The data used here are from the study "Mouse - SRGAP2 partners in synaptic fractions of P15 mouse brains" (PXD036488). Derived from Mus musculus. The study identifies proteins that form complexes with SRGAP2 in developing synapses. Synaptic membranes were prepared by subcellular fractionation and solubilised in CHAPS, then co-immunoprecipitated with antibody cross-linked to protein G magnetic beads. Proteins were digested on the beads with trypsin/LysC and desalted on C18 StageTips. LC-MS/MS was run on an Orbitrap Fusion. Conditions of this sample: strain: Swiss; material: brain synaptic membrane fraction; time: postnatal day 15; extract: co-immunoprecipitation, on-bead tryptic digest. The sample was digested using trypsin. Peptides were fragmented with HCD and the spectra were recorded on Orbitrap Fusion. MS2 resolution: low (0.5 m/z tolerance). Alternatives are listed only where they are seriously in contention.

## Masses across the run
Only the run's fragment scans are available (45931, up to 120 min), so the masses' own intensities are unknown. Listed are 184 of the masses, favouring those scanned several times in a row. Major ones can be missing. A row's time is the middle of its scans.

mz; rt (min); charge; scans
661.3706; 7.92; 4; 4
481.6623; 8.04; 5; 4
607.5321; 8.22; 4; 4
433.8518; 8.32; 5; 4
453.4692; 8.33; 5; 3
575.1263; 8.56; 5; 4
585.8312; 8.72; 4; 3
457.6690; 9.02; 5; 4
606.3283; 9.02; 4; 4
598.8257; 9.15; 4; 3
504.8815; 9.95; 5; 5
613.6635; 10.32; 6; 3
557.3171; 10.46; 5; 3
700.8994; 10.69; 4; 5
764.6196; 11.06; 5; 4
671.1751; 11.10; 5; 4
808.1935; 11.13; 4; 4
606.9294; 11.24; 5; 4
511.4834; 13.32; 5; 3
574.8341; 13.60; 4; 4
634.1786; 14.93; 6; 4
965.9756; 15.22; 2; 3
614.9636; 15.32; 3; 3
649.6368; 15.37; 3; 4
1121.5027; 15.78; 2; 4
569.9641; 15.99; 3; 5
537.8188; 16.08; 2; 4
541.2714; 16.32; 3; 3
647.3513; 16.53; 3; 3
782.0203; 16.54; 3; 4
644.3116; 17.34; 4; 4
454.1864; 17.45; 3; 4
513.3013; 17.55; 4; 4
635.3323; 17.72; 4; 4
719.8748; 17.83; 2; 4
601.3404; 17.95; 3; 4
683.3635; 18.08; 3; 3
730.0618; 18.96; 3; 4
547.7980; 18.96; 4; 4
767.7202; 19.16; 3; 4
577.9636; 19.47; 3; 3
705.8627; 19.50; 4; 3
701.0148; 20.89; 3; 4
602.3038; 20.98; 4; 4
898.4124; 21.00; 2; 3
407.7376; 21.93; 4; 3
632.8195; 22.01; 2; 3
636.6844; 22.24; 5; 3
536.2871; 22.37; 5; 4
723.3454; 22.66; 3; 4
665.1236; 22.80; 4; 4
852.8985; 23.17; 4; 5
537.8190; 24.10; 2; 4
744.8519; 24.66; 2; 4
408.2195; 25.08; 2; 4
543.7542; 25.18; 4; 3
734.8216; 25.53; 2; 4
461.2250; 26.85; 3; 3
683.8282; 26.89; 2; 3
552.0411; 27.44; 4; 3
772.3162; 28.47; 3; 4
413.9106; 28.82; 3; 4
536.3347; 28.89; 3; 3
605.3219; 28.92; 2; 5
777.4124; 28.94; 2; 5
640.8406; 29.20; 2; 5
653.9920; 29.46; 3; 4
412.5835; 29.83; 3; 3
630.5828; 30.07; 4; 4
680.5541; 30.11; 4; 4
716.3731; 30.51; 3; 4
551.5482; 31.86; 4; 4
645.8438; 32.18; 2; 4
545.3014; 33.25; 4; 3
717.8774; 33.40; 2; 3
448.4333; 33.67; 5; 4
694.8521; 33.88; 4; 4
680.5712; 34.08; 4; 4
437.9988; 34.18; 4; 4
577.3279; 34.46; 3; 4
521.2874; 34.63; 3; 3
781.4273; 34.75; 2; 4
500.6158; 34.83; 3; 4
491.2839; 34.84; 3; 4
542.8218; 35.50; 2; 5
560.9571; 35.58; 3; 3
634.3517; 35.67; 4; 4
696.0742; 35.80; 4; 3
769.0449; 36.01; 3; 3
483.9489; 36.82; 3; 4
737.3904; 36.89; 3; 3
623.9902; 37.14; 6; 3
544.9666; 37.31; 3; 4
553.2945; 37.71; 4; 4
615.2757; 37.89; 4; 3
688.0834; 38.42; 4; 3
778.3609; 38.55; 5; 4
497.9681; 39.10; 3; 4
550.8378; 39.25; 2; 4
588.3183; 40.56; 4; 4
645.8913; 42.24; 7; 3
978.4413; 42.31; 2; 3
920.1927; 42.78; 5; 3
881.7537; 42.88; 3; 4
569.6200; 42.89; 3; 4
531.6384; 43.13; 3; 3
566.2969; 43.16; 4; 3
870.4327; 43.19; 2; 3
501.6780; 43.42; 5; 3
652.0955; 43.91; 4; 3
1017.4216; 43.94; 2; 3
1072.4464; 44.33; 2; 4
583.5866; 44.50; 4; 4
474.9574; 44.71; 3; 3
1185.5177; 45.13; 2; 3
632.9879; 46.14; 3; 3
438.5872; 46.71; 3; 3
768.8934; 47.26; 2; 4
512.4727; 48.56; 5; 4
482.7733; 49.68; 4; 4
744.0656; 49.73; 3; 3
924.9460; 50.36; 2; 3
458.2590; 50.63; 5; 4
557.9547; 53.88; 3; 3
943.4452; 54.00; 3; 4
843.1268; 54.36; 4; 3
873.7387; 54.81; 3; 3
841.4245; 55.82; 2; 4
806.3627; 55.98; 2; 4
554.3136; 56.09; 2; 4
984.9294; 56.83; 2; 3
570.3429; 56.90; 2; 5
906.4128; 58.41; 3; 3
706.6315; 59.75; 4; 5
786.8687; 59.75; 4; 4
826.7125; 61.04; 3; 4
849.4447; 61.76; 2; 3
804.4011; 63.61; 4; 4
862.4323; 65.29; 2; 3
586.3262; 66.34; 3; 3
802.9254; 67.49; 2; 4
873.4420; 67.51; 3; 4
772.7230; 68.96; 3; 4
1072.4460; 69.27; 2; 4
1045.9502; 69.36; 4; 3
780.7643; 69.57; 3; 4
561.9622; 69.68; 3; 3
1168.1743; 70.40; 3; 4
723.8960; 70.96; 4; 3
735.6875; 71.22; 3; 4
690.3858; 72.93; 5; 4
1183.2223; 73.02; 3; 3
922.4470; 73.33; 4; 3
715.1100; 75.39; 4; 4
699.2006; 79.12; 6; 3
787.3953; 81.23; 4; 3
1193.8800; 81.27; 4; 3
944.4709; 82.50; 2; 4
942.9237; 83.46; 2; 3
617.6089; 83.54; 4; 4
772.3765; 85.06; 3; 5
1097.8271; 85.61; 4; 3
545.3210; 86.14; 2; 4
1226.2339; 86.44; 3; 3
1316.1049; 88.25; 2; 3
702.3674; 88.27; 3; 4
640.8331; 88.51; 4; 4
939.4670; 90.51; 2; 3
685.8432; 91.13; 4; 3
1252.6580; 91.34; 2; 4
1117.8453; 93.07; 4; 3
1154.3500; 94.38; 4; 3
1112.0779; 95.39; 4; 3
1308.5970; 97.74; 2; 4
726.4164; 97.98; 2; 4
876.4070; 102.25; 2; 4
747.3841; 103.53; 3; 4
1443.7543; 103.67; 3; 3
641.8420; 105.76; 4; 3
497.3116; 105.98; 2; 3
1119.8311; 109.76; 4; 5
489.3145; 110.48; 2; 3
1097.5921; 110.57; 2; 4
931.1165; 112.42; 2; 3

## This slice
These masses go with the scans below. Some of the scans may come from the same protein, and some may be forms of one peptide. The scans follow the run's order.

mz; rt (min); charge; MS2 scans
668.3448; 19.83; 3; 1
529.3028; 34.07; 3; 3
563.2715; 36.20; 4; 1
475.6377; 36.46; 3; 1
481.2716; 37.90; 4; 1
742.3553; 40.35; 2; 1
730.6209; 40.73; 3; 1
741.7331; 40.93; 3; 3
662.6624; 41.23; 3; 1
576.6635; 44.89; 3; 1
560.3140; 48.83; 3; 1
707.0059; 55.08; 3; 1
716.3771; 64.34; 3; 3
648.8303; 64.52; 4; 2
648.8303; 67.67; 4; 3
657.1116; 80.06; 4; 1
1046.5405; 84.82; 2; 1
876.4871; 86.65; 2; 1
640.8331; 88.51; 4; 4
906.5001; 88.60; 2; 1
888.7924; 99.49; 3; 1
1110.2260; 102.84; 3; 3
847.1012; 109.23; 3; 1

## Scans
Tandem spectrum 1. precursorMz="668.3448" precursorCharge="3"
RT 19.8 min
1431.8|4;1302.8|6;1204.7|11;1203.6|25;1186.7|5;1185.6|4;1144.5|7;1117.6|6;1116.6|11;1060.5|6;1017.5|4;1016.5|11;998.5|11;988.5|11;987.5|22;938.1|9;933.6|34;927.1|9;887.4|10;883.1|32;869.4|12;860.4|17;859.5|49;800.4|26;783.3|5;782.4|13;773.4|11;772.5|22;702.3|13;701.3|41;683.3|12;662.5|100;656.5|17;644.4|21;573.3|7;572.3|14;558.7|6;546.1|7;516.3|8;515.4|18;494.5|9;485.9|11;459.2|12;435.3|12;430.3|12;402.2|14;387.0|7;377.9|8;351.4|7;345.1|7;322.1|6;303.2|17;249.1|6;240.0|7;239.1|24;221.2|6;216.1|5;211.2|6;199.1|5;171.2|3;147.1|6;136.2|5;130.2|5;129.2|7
Fragment matches:
147.1: y1 +K
303.2: y2 +R
402.2: y3 +V
515.4: y4 +L
644.4: y5 +E
772.5: y6 +Q
859.5: y7 +S
430.3: y7^2+
987.5: y8 +Q
494.5: y8^2+
1116.6: y9 +E
558.7: y9^2+
1203.6: y10 +S
1431.8: y12 +EV
883.1: y15^2+ +GYL
933.6: y16^2+ +T
239.1: b2 +HT
459.2: b4 +GY
572.3: b5 +L
701.3: b6 +E
351.4: b6^2+
800.4: b7 +V
887.4: b8 +S
1016.5: b9 +E
1144.5: b10 +Q
1185.6: y10-H2O
683.3: b6-H2O
782.4: b7-H2O
869.4: b8-H2O
998.5: b9-H2O
211.2: a2
435.3: b8-H2O^2+ or y11^3+
662.5: prec-H2O^3+
136.2: Y immonium
516.3: y4 isotope
573.3: b5 isotope
702.3: b6 isotope
773.4: y6 isotope
783.3: b7-H2O isotope
860.4: y7 isotope
988.5: y8 isotope
1017.5: b9 isotope
1117.6: y9 isotope
1204.7: y10 isotope
Matches:
  HTGYLEVSEQSQELVRK | 0.99
Protein: tRNA methyltransferase 10 homolog C (Trmt10c, Q3UFY8)

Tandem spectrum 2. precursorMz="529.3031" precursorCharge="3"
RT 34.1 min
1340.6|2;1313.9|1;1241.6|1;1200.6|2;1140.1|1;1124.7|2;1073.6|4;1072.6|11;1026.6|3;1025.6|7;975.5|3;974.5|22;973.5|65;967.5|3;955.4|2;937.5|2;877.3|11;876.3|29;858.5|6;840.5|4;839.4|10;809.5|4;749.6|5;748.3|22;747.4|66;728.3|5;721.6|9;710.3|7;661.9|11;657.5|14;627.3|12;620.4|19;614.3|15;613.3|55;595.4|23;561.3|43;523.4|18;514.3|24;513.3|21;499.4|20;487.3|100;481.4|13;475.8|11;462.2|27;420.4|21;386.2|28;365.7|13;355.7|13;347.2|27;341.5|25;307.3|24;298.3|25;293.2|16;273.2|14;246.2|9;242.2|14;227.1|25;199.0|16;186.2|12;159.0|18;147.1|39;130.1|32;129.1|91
Fragment matches:
147.1: y1 +K
246.2: y2 +V
347.2: y3 +T
462.2: y4 +D
561.3: y5 +V
747.4: y6 +W
876.3: y7 +E
973.5: y8 +P
487.3: y8^2+
1072.6: y9 +V
1200.6: y10 +K
657.5: y11^2+ +L
721.6: y12^2+ +K
481.4: y12^3+
273.2: b3 +SGK
386.2: b4 +L
514.3: b5 +K
613.3: b6 +V
307.3: b6^2+
710.3: b7 +P
355.7: b7^2+
839.4: b8 +E
420.4: b8^2+
1025.6: b9 +W
513.3: b9^2+
1124.7: b10 +V
620.4: b11^2+ +D
1340.6: b12 +T
129.1: y1-H2O
858.5: y7-H2O
955.4: y8-H2O
595.4: b6-H2O
661.9: b12-H2O^2+
523.4: prec-H2O^3+
159.0: W immonium
614.3: b6 isotope
748.3: y6 isotope
840.5: b8 isotope
877.3: y7 isotope
974.5: y8 isotope
1026.6: b9 isotope
1073.6: y9 isotope
Matches:
  SGKLKVPEWVDTVK | 0.99
Protein: Small ribosomal subunit protein eS19 (Rps19, Q9CZX8)

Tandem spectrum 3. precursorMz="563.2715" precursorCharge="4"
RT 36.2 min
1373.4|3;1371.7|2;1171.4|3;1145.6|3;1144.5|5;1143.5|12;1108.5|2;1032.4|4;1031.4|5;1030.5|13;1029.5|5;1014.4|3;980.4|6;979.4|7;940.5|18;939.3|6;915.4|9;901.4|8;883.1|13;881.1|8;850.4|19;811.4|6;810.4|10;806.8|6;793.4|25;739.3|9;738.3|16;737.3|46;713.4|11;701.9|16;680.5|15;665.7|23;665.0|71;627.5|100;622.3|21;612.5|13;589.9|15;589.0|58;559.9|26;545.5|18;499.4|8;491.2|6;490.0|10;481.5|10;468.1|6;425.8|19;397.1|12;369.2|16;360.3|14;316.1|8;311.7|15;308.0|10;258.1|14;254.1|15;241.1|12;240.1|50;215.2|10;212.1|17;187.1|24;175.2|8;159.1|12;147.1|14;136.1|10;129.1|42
Fragment matches:
175.2: y1 +R
360.3: y3 +KG
254.1: y4^2+ +F
622.3: y5 +D
311.7: y5^2+
737.3: y6 +D
369.2: y6^2+
850.4: y7 +I
425.8: y7^2+
979.4: y8 +E
1108.5: y9 +E
612.5: y10^2+ +D
883.1: y16^2+
589.0: y16^3+
940.5: y17^2+ +D
665.0: y18^3+ +L
258.1: b2 +EQ
215.2: y2-NH3
240.1: b2-H2O
468.1: b4-H2O
939.3: b9-NH3
1029.5: b19-H2O^2+
627.5: y17^3+ or b12-H2O^2+
738.3: y6 isotope
980.4: y8 isotope
Matches:
  EQLDSGRIGADEEIDDFKGR | 0.99
Protein: Peptidyl-prolyl cis-trans isomerase-like 4 (Ppil4, Q9CXG3)

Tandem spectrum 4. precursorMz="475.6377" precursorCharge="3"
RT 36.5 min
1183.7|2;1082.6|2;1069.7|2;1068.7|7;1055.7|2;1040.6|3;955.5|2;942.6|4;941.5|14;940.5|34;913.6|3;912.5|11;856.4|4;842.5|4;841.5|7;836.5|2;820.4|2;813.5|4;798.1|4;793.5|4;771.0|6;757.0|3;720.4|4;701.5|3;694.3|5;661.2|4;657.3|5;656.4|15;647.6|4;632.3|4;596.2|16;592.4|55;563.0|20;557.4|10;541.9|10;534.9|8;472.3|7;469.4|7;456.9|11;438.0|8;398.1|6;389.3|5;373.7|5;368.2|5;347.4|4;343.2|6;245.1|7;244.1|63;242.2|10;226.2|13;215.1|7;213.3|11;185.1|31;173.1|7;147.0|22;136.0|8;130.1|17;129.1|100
Fragment matches:
147.0: y1 +K
244.1: y2 +P
343.2: y3 +V
469.4: y8^2+
1183.7: y10 +FV
592.4: y10^2+
656.4: y11^2+ +K
438.0: y11^3+
242.2: b2 +LK
389.3: b3 +F
1082.6: b9
541.9: b9^2+
129.1: y1-H2O
226.2: y2-H2O
Matches:
  LKFVERVPLVPK | 0.99
Protein: Large ribosomal subunit protein uL16m (Mrpl16, Q99N93)

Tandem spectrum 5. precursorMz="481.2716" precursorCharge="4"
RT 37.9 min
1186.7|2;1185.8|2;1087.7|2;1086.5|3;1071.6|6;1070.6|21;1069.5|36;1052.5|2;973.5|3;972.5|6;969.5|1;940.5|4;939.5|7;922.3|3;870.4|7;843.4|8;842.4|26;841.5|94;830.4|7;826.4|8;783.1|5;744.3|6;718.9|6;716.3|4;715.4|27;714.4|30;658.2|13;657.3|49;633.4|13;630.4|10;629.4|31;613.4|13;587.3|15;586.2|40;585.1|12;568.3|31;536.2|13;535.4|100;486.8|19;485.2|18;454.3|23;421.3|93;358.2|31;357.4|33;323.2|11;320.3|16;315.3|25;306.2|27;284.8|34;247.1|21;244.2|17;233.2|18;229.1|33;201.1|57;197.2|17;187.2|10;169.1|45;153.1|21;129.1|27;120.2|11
Fragment matches:
629.4: y5
315.3: y5^2+
744.3: y6 +D
841.5: y7 +P
421.3: y7^2+
972.5: y8 +M
486.8: y8^2+
1069.5: y9 +P
535.4: y9^2+
357.4: y9^3+
585.1: y10^2+ +V
633.4: y11^2+ +P
244.2: b2 +SR
485.2: b4 +LQ
586.2: b5 +T
657.3: b6 +A
568.3: b5-H2O
587.3: b5 isotope
630.4: y5 isotope
658.2: b6 isotope
842.4: y7 isotope
973.5: y8 isotope
1070.6: y9 isotope
Matches:
  SRLQTAPVPMPDLKNVR | 0.99
Protein: Microtubule-associated protein tau (Mapt, P10637)

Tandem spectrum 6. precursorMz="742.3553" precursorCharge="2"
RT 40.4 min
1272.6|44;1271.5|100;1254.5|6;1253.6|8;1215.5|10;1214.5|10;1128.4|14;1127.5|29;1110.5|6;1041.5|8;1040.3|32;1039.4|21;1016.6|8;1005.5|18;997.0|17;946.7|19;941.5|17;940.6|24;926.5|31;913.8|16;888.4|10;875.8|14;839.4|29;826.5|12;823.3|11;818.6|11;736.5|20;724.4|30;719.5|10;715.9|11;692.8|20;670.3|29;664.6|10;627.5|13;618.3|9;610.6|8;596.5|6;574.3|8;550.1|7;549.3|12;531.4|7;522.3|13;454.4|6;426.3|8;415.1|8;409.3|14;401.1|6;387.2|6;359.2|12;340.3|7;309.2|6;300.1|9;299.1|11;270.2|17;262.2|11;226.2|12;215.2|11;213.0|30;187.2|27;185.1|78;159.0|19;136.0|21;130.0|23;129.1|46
Fragment matches:
262.2: y2 +SR
409.3: y3 +F
522.3: y4 +L
724.4: y6 +SD
839.4: y7 +D
926.5: y8 +S
1040.3: y9 +N
1127.5: y10 +S
1214.5: y11 +S
1271.5: y12 +G
692.8: y13^2+ +L
213.0: b2 +VL
270.2: b3 +G
1110.5: y10-NH3
1253.6: y12-H2O
426.3: b5-H2O
185.1: a2
1041.5: y9 isotope
1128.4: y10 isotope
1215.5: y11 isotope
1272.6: y12 isotope
Matches:
  VLGSSNSDSDLFSR | 0.99
Protein: Tau-tubulin kinase 2 (Ttbk2, Q3UVR3)

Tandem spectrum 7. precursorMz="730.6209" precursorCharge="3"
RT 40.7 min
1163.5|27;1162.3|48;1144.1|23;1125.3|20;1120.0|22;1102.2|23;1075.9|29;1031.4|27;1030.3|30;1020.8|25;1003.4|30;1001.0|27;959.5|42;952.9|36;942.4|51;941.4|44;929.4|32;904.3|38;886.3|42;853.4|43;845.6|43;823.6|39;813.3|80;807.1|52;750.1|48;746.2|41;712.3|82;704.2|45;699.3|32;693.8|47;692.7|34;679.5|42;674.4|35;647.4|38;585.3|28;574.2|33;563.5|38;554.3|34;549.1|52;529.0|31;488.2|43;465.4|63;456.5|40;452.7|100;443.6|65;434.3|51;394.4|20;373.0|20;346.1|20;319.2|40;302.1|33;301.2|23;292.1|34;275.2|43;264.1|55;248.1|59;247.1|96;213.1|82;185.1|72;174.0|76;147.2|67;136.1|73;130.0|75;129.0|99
Fragment matches: none made
Matches: unknown

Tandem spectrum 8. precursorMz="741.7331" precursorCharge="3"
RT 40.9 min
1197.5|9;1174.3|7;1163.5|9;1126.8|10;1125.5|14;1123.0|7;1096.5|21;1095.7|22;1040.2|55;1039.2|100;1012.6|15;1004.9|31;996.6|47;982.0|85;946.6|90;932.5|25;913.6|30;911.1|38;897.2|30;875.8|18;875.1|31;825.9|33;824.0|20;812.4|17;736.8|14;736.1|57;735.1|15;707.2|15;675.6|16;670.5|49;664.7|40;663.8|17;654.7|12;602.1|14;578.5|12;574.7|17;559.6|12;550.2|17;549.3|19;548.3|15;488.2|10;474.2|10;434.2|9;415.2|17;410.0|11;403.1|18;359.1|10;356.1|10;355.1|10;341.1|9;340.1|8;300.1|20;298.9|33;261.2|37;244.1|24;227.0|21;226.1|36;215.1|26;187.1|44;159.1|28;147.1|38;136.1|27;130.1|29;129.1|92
Fragment matches:
147.1: y1 +K
261.2: y2 +N
403.1: y4 +AA
474.2: y5 +A
415.2: y9^2+
663.8: y13^2+
1004.9: y19^2+
670.5: y19^3+
215.1: b2 +LT
1125.5: b10
825.9: b15^2+
911.1: b17^2+ +VA
946.6: b18^2+ +A
982.0: b19^2+ +A
1039.2: b20^2+ +N
129.1: y1-H2O
244.1: y2-NH3
812.4: y9-NH3
187.1: a2
736.1: prec-H2O^3+
Matches:
  LTPQGQ(+0.98)RDLDRIAGQVAAANK | 0.55
  LTPQ(+0.98)GQRDLDRIAGQVAAANK | 0.35
Protein: Small ribosomal subunit protein eS19 (Rps19, Q9CZX8)

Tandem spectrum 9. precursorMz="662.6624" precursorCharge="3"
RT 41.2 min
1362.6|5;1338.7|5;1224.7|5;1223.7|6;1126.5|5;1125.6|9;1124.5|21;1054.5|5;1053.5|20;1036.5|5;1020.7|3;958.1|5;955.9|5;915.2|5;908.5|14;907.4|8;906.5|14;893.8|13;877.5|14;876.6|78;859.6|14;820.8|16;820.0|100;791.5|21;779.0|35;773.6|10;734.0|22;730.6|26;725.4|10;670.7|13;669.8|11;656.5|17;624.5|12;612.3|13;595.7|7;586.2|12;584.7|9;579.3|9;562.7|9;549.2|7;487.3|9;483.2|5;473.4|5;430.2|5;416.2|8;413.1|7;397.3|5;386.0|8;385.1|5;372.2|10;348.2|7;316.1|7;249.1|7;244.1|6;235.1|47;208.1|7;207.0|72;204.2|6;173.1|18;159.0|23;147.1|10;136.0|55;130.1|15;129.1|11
Fragment matches:
147.1: y1 +K
204.2: y2 +G
372.2: y4 +PA
656.5: y6 +RQ
906.5: y8 +SY
1053.5: y9 +F
1124.5: y10 +A
562.7: y10^2+
1223.7: y11 +V
612.3: y11^2+
1338.7: y12 +D
669.8: y12^2+
734.0: y13^2+ +Q
791.5: y14^2+ +D
820.0: y15^2+ +G
876.6: y16^2+ +L
958.1: y17^2+ +Y
235.1: b2 +AY
348.2: b3 +L
130.1: y1-NH3
483.2: y5-NH3
1036.5: y9-NH3
207.0: a2
129.1: y1-H2O or y3-H2O^2+
584.7: b11^2+ or y16^3+
725.4: y13-NH3^2+ or y13-H2O^2+
136.0: Y immonium
907.4: y8 isotope
1054.5: y9 isotope
1125.6: y10 isotope
1224.7: y11 isotope
Matches:
  AYLGDQDVAFSYRQPAGK | 0.99
Protein: Isoform 8 of Band 4.1-like protein 3 (Epb41l3, Q9WV92-8)

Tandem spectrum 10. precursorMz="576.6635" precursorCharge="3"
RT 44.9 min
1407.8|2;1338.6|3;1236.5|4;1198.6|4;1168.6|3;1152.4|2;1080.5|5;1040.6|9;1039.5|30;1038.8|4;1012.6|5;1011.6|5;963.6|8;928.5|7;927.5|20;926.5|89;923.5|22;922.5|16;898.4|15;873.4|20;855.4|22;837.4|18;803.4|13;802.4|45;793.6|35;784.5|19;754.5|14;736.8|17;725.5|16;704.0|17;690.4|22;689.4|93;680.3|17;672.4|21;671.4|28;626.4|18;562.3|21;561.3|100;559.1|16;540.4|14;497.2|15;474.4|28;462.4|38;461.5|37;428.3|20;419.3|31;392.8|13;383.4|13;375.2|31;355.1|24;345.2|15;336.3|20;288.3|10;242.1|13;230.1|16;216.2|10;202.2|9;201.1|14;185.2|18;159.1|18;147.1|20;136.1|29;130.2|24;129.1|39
Fragment matches:
288.3: y2 +LR
375.2: y3 +S
474.4: y4 +V
561.3: y5 +S
689.4: y6 +Q
345.2: y6^2+
802.4: y7 +L
873.4: y8 +A
680.3: y12^2+
736.8: y13^2+ +L
793.6: y14^2+ +L
185.2: b4^2+
754.5: b7 +RNN(+0.98)
855.4: b8 +T
926.5: b9 +A
1039.5: b10 +L
837.4: b8-H2O
419.3: b8-H2O^2+
1011.6: a10
428.3: b8^2+ or y8-H2O^2+
671.4: y6-H2O or y12-H2O^2+
784.5: y7-H2O or y14-H2O^2+
562.3: y5 isotope
690.4: y6 isotope
803.4: y7 isotope
927.5: b9 isotope
1040.6: b10 isotope
Matches:
  AALLRNN(+0.98)TALQSVSLR | 0.55
  AALLRN(+0.98)NTALQSVSLR | 0.45
Protein: Rho guanine nucleotide exchange factor 2 (Arhgef2, Q60875)

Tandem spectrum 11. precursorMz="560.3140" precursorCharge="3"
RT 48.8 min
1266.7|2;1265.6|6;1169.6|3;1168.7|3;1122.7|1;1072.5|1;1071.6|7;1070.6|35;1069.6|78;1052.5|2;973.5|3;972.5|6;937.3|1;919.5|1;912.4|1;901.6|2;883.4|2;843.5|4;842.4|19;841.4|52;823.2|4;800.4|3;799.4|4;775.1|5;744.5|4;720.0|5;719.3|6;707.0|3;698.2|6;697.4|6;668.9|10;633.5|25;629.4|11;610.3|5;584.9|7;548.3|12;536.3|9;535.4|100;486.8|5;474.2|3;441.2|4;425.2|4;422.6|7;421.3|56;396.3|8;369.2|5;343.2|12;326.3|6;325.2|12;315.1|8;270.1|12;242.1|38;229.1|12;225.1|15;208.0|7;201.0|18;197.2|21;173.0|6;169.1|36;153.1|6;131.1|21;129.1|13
Against scan 5, this peptide measures about 243.14 Da lighter. The peaks in common include that scan's y7, y7^2+, y8, y8^2+, y9, y9^2+, y10^2+ and y11^2+. Moved by the same mass: that scan's b4 to 242.1 (b2 here), b5 to 343.2 (b3 here).
Fragment matches:
629.4: y5
841.4: y7 +PD
421.3: y7^2+
972.5: y8 +M
486.8: y8^2+
1069.6: y9 +P
535.4: y9^2+
1168.7: y10 +V
584.9: y10^2+
1265.6: y11 +P
633.5: y11^2+
668.9: y12^2+ +A
719.3: y13^2+ +T
242.1: b2 +LQ
343.2: b3 +T
610.3: b6 +APV
225.1: b2-NH3
325.2: b3-H2O
396.3: b4-H2O
842.4: y7 isotope
973.5: y8 isotope
1070.6: y9 isotope
1169.6: y10 isotope
1266.7: y11 isotope
Matches:
  LQTAPVPMPDLKNVR | 0.99
Protein: Microtubule-associated protein tau (Mapt, P10637)

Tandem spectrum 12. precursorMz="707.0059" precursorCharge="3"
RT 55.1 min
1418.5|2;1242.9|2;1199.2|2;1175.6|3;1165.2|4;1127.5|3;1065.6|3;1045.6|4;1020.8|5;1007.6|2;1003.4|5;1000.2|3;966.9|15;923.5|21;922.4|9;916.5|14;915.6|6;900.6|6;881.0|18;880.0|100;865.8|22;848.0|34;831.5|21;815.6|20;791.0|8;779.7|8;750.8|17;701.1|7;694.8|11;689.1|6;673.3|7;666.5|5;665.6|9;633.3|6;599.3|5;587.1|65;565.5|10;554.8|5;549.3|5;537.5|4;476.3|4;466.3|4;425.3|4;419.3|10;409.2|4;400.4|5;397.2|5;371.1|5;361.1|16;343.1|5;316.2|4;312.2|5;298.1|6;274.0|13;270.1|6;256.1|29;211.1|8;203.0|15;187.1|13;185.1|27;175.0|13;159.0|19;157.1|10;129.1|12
Fragment matches:
466.3: y4
419.3: y7^2+ +GWK
1065.6: y9 +LD
831.5: y14^2+
554.8: y14^3+
880.0: y15^2+ +P
587.1: y15^3+
923.5: y16^2+ +S
203.0: b2 +DS
274.0: b3 +A
361.1: b4 +S
129.1: y1-H2O
185.1: b2-H2O
256.1: b3-H2O
343.1: b4-H2O
175.0: a2
701.1: prec-H2O^3+
159.0: W immonium
Matches:
  DSASPPEQLELDGWKATM(+15.99)K | 0.99
Protein: tRNA methyltransferase 10 homolog C (Trmt10c, Q3UFY8)

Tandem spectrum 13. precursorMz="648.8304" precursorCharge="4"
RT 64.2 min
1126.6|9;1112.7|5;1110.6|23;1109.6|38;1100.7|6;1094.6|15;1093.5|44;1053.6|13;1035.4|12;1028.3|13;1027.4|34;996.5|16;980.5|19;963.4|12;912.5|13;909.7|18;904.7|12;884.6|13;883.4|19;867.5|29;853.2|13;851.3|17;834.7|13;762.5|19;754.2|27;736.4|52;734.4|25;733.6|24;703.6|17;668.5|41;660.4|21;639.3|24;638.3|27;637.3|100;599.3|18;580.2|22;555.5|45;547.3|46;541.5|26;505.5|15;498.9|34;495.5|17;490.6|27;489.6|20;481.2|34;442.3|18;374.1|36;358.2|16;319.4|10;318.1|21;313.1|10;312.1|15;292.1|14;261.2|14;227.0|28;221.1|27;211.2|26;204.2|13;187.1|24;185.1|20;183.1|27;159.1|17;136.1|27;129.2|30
Fragment matches:
318.1: y3 +NGK
481.2: y4 +Y
580.2: y5 +V
637.3: y6 +G
736.4: y7 +V
883.4: y8 +M(+15.99)
442.3: y8^2+
1027.4: y10 +GS
1126.6: y11 +V
312.1: b5^2+
754.2: b6 +M
867.5: b7 +I
980.5: b8 +I
1093.5: b9 +L
547.3: b9^2+
660.4: b11^2+ +PE
221.1: b2-H2O
963.4: b8-NH3
136.1: Y immonium
638.3: y6 isotope
1028.3: y10 isotope
1094.6: b9 isotope
Matches:
  THLRDMIILPEM(+15.99)VGSM(+15.99)VGVYNGK | 0.95
Protein: Small ribosomal subunit protein uS19 (Rps15, P62843)

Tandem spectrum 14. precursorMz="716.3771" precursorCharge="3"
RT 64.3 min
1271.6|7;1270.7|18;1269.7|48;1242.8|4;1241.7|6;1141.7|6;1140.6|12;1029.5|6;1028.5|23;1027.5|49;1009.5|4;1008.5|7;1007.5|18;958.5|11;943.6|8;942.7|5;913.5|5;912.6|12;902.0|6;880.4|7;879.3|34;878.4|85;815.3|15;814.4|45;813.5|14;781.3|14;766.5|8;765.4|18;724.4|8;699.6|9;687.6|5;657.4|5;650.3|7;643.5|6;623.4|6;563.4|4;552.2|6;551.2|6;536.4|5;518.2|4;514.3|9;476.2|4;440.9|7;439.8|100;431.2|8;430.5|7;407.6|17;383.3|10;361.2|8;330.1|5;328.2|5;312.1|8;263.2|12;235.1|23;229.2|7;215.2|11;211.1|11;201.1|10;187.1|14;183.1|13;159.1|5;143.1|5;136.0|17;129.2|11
Fragment matches:
361.2: y3 +SVR
476.2: y4 +D
312.1: y5^2+ +M(+15.99)
781.3: y7 +GT
878.4: y8 +P
439.8: y8^2+
1007.5: y9 +E
263.2: b2 +YV
813.5: b7
407.6: b7^2+
912.6: b8 +V
1027.5: b9 +D
514.3: b9^2+
1140.6: b10 +L
1269.7: b11 +E
235.1: a2
136.0: Y immonium
879.3: y8 isotope
913.5: b8 isotope
1008.5: y9 isotope
1028.5: b9 isotope
1141.7: b10 isotope
1270.7: b11 isotope
Matches:
  YVPRAILVDLEPGTM(+15.99)DSVR | 0.99
Protein: Tubulin beta-2A chain (Tubb2a, Q7TMM9) (or a close relative)

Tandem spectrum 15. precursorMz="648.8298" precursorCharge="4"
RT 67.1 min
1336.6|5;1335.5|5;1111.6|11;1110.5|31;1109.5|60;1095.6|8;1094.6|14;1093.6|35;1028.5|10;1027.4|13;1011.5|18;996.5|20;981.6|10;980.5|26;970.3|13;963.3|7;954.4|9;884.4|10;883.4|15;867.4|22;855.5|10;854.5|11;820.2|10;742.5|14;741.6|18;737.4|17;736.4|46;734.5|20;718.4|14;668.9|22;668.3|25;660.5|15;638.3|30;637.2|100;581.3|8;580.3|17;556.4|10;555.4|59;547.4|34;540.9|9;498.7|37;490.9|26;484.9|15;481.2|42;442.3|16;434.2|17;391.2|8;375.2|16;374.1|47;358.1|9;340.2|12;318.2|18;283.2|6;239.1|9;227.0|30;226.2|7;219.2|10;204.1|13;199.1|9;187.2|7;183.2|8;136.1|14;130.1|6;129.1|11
Same precursor as scan 13, but 3 min later. A modification may sit on another residue here, which would move the fragments between the two sites. The peaks in common include scan 13's y3, y4, y5, y6 and y7.
Fragment matches:
204.1: y2 +GK
318.2: y3 +N
481.2: y4 +Y
580.3: y5 +V
637.2: y6 +G
736.4: y7 +V
867.4: y8 +M
434.2: y8^2+
954.4: y9 +S
1011.5: y10 +G
239.1: b2 +TH
883.4: b7
442.3: b7^2+
996.5: b8 +I
498.7: b8^2+
1109.5: b9 +L
555.4: b9^2+
1335.5: b11 +PE
668.3: b11^2+
820.2: b14^2+ +M(+15.99)VG
129.1: y1-H2O
187.2: y2-NH3
718.4: y7-H2O
854.5: b15-H2O^2+
136.1: Y immonium
581.3: y5 isotope
638.3: y6 isotope
737.4: y7 isotope
884.4: b7 isotope
1336.6: b11 isotope
Matches:
  THLRDM(+15.99)IILPEM(+15.99)VGSMVGVYNGK | 0.95
Protein: Small ribosomal subunit protein uS19 (Rps15, P62843)

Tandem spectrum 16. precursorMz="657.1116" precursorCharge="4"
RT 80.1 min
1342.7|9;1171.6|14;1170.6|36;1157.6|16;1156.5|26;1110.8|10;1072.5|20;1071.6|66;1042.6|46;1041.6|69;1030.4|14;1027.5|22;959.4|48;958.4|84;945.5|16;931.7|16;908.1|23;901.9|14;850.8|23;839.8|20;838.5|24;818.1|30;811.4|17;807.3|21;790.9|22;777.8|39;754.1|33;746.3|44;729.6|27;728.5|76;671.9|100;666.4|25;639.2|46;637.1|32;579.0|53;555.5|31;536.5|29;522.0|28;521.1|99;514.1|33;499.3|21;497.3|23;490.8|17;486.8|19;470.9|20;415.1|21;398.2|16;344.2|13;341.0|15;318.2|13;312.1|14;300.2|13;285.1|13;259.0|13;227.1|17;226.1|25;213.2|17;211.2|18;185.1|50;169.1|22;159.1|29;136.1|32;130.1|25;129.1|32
Fragment matches:
1041.6: y10
1156.5: y11 +D
579.0: y11^2+
1342.7: y12 +W
671.9: y12^2+
728.5: y13^2+ +I
777.8: y14^2+ +V
398.2: b4
497.3: b5 +V
958.4: b10
1071.6: b11 +L
536.5: b11^2+
1170.6: b12 +V
129.1: y1-H2O
499.3: y5-H2O
811.4: y8-H2O
159.1: W immonium
959.4: b10 isotope
1042.6: y10 isotope
1072.5: b11 isotope
1157.6: y11 isotope
1171.6: b12 isotope
Matches:
  GRIAVGSDSDLVIWDPDALKIVSAK | 0.90
Protein: Dihydropyrimidinase-related protein 3 (Dpysl3, Q62188)

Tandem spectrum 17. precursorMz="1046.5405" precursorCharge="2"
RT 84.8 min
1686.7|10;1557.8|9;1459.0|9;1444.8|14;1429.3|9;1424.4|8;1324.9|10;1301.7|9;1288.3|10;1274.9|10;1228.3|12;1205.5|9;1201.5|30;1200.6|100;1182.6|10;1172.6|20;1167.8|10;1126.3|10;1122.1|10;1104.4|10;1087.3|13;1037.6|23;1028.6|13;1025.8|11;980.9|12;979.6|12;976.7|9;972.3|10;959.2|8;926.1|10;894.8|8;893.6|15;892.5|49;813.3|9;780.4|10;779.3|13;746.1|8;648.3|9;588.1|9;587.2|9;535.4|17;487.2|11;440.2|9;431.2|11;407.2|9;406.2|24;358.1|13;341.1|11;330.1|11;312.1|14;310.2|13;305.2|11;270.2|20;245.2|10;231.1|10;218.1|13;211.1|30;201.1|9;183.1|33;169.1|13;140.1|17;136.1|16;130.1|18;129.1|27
Fragment matches:
218.1: y2 +AK
305.2: y3 +S
406.2: y4 +T
648.3: y6 +IE
892.5: y8 +PF
183.1: b2 +(-17.03)-QA
440.2: b4 +QE
780.4: b7 +LAR
1200.6: b11
1444.8: b13 +PF
1557.8: b14 +I
1686.7: b15 +E
129.1: y1-H2O
201.1: y2-NH3
1182.6: b11-H2O
1172.6: a11
1037.6: prec-H2O^2+
136.1: Y immonium
407.2: y4 isotope
893.6: y8 isotope
1201.5: b11 isotope
Matches:
  (-17.03)-QAQELARSYGIPFIETSAK | 0.98
Protein: Isoform 2B of GTPase KRas (Kras, P32883-2) (or a close relative)

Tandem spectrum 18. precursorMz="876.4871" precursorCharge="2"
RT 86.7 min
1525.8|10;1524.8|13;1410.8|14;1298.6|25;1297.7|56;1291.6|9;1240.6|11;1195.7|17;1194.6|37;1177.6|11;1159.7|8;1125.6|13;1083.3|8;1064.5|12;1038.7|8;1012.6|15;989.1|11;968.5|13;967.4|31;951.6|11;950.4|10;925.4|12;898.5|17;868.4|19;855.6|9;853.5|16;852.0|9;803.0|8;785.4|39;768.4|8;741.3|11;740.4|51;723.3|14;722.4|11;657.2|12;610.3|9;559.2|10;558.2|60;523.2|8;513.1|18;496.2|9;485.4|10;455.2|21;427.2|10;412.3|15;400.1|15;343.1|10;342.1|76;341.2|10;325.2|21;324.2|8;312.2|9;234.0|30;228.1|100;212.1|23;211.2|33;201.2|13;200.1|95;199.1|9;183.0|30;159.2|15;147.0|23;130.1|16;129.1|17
Fragment matches:
147.0: y1 +Q
234.0: y2 +S
558.2: y5 +PNL
657.2: y6 +V
785.4: y7 +K
898.5: y8 +I
1012.6: y9 +N
1125.6: y10 +L
1240.6: y11 +D
1297.7: y12 +G
1410.8: y13 +I
1524.8: y14 +N
228.1: b2 +NI
342.1: b3 +N
455.2: b4 +I
740.4: b7 +GDL
967.4: b9 +NI
1194.6: b11 +KV
1291.6: b12 +P
768.4: y7-NH3
211.2: b2-NH3
324.2: b3-H2O
325.2: b3-NH3
610.3: b6-NH3
722.4: b7-H2O
723.3: b7-NH3
950.4: b9-NH3
1177.6: b11-NH3
200.1: a2
427.2: a4
559.2: y5 isotope
741.3: b7 isotope
968.5: b9 isotope
1195.7: b11 isotope
1298.6: y12 isotope
1525.8: y14 isotope
Matches:
  NINIGDLNIKVPNLSQ | 0.99
Protein: AP-3 complex subunit sigma-2 (Ap3s2, Q8BSZ2)

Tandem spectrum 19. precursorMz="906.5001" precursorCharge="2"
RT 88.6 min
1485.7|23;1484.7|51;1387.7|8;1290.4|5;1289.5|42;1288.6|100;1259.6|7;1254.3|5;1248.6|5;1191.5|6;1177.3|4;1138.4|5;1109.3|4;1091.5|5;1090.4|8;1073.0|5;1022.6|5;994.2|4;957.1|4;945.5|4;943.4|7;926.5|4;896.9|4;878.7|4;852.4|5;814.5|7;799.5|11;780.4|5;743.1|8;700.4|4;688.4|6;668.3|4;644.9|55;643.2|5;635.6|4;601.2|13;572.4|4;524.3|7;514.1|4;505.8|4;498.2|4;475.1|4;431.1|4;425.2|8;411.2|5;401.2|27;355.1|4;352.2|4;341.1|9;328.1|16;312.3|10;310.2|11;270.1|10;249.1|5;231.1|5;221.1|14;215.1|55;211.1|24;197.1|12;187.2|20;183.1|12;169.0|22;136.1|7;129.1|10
Fragment matches:
401.2: y3 +PER
514.1: y4 +I
601.2: y5 +S
700.4: y6 +V
814.5: y7 +N
943.4: y8 +E
1090.4: y9 +F
1191.5: y10 +T
1288.6: y11 +P
644.9: y11^2+
1387.7: y12 +V
1484.7: y13 +P
799.5: y14^2+ +L
215.1: b2 +TL
328.1: b3 +L
425.2: b4 +P
524.3: b5 +V
197.1: b2-H2O
310.2: b3-H2O
187.2: a2
1091.5: y9 isotope
1289.5: y11 isotope
1485.7: y13 isotope
Matches:
  TLLPVPTFENVSIPER | 0.99
Protein: Large ribosomal subunit protein uL16m (Mrpl16, Q99N93)

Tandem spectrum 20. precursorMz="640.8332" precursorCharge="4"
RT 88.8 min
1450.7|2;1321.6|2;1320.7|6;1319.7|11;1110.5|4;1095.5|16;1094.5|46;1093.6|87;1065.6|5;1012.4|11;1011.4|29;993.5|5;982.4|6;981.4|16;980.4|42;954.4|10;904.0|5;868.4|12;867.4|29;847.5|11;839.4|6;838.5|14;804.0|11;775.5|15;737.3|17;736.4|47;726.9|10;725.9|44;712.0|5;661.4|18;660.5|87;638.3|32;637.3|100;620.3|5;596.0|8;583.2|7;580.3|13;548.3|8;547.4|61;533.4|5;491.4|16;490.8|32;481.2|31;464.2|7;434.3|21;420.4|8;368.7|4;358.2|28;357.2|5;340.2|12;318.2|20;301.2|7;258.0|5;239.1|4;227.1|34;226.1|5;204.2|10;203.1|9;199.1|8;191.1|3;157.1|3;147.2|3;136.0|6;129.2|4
Against scan 15, this peptide measures about 31.99 Da lighter. Recurring here: scan 15's y2, y3, y4, y5, y6, y7, y9 and y10. Moved by the same mass, divided by the ion's charge: that scan's b14^2+ to 804.0.
Fragment matches:
147.2: y1 +K
204.2: y2 +G
318.2: y3 +N
481.2: y4 +Y
580.3: y5 +V
637.3: y6 +G
736.4: y7 +V
954.4: y9 +SM
1011.4: y10 +G
1110.5: y11 +V
239.1: b2 +TH
980.4: b8
490.8: b8^2+
1093.6: b9 +L
547.4: b9^2+
596.0: b10^2+ +P
1319.7: b11 +E
660.5: b11^2+
1450.7: b12 +M
725.9: b12^2+
775.5: b13^2+ +V
804.0: b14^2+ +G
301.2: y3-NH3
464.2: y4-NH3
620.3: y6-NH3
993.5: y10-H2O
1065.6: a9
434.3: b7^2+ or y8^2+
838.5: b15-H2O^2+ or y16-H2O^2+
847.5: y16^2+ or b15^2+
867.4: y8 or b7
136.0: Y immonium
638.3: y6 isotope
981.4: b8 isotope
1012.4: y10 isotope
1094.5: b9 isotope
1320.7: b11 isotope
Matches:
  THLRDMIILPEMVGSMVGVYNGK | 0.99
Protein: Small ribosomal subunit protein uS19 (Rps15, P62843)

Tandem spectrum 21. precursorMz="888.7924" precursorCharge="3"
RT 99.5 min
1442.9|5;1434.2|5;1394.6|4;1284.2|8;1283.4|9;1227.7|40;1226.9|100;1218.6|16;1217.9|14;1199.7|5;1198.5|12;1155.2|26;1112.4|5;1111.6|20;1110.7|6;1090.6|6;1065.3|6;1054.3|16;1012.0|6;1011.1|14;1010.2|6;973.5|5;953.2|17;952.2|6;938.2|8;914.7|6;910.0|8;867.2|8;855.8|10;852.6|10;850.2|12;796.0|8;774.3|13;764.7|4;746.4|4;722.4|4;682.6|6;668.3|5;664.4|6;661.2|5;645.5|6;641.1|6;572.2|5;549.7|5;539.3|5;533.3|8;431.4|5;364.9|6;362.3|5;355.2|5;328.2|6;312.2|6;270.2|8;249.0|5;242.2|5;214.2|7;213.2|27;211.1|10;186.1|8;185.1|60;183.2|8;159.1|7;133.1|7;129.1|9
Relative to scan 6, the neutral mass is about 1180.66 Da heavier. The peaks in common include scan 6's b2 and b3. Shifted by that mass, divided by the ion's charge: that scan's y2 to 1442.9 (y13 here), y13^2+ to 1283.4 (y24^2+ here).
Fragment matches:
362.3: y3 +SQK
533.3: y5 +NG
661.2: y6 +Q
774.3: y7 +L
1442.9: y13
910.0: y16^2+ +DLF
953.2: y17^2+ +S
1054.3: y19^2+ +SD
1198.5: y22^2+ +SSN
1226.9: y23^2+ +G
1283.4: y24^2+ +L
855.8: y24^3+
213.2: b2 +VL
270.2: b3 +G
645.5: b7
129.1: y1-H2O
1217.9: y23-H2O^2+
185.1: a2
242.2: a3
Matches:
  VLGSSNSDSDLFSRLAQILQNGSQK | 0.99
Protein: Tau-tubulin kinase 2 (Ttbk2, Q3UVR3)

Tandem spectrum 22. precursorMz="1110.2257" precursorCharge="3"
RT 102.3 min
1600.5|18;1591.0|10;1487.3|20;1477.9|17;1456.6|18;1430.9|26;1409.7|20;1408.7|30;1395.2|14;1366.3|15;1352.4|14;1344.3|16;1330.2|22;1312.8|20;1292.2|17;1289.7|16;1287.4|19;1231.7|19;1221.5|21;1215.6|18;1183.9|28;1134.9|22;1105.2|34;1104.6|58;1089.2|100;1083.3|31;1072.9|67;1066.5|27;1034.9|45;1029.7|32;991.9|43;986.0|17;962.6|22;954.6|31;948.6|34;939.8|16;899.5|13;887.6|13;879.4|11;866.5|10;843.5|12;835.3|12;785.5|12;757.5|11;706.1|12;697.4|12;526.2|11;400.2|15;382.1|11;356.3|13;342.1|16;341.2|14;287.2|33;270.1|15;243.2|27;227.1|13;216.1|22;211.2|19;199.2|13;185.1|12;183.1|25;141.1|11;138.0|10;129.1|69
Fragment matches: none made
Matches: unassigned

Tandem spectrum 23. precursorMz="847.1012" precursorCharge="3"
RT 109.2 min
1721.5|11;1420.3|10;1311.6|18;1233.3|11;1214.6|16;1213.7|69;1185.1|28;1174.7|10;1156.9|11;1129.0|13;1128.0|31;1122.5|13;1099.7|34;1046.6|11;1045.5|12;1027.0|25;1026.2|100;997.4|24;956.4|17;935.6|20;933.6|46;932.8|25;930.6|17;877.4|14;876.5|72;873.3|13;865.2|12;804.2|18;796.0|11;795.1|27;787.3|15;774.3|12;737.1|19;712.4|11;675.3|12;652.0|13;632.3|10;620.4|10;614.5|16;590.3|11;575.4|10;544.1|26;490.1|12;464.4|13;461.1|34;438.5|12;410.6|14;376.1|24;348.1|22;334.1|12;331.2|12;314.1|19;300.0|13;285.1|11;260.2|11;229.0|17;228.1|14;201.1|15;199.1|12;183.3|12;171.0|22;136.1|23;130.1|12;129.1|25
Fragment matches:
260.2: y2 +LK
331.2: y3 +A
544.1: y5 +NV
930.6: y8 +TRE
1174.7: y10 +ML
795.1: y14^2+
876.5: y15^2+ +Y
932.8: y16^2+ +I
997.4: y17^2+ +E
1026.2: y18^2+ +G
1099.7: y19^2+ +F
1128.0: y20^2+ +G
1156.9: y21^2+ +G
1185.1: y22^2+ +G
1213.7: y23^2+ +G
171.0: b2 +IG
228.1: b3 +G
285.1: b4 +G
675.3: b8
129.1: y1-H2O
461.1: a6
314.1: y3-NH3 or a5
136.1: Y immonium
Matches:
  IGGGGFGEIYDALDMLTRENVALK | 0.99
Protein: Tau-tubulin kinase 2 (Ttbk2, Q3UVR3)

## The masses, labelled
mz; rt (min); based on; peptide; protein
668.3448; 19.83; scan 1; HTGYLEVSEQSQELVRK; Trmt10c
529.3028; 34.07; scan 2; SGKLKVPEWVDTVK; Rps19
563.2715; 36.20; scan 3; EQLDSGRIGADEEIDDFKGR; Ppil4
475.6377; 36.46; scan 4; LKFVERVPLVPK; Mrpl16
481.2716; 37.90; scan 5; SRLQTAPVPMPDLKNVR; Mapt
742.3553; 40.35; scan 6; VLGSSNSDSDLFSR; Ttbk2
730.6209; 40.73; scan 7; no label; -
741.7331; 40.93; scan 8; LTPQGQ(+0.98)RDLDRIAGQVAAANK (site uncertain); Rps19
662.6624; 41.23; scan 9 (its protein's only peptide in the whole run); AYLGDQDVAFSYRQPAGK; Epb41l3 (rests on one peptide)
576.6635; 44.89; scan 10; AALLRNN(+0.98)TALQSVSLR (site uncertain); Arhgef2
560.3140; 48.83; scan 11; LQTAPVPMPDLKNVR; Mapt
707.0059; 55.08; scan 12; DSASPPEQLELDGWKATM(+15.99)K; Trmt10c
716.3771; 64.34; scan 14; YVPRAILVDLEPGTM(+15.99)DSVR; Tubb2a (or a close relative)
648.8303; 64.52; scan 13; THLRDMIILPEM(+15.99)VGSM(+15.99)VGVYNGK; Rps15
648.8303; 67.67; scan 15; THLRDM(+15.99)IILPEM(+15.99)VGSMVGVYNGK; Rps15
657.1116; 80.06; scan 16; GRIAVGSDSDLVIWDPDALKIVSAK; Dpysl3
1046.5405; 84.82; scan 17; (-17.03)-QAQELARSYGIPFIETSAK; Kras (or a close relative)
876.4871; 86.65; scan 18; NINIGDLNIKVPNLSQ; Ap3s2
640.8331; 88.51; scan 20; THLRDMIILPEMVGSMVGVYNGK; Rps15
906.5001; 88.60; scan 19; TLLPVPTFENVSIPER; Mrpl16
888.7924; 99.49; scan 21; VLGSSNSDSDLFSRLAQILQNGSQK; Ttbk2
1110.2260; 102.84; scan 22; no label; -
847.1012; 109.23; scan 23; IGGGGFGEIYDALDMLTRENVALK; Ttbk2

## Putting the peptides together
- Scans 1 and 12: 2 peptides of tRNA methyltransferase 10 homolog C (Trmt10c, Q3UFY8). These scans cover residues 49-67 and 376-392 of its 414 residues.
- Scans 2 and 8: 2 peptides of Small ribosomal subunit protein eS19 (Rps19, Q9CZX8). These scans cover residues 25-38 and 123-143 of its 145 residues.
- Scans 4 and 19: 2 peptides of Large ribosomal subunit protein uL16m (Mrpl16, Q99N93). These scans cover residues 32-47 and 50-61 of its 251 residues.
- Scans 5 and 11: 2 peptides of Microtubule-associated protein tau (Mapt, P10637). These scans cover residues 533-549 of its 733 residues.
- Scans 6, 21 and 23: 3 peptides of Tau-tubulin kinase 2 (Ttbk2, Q3UVR3). These scans cover residues 27-50 and 1096-1120 of its 1243 residues.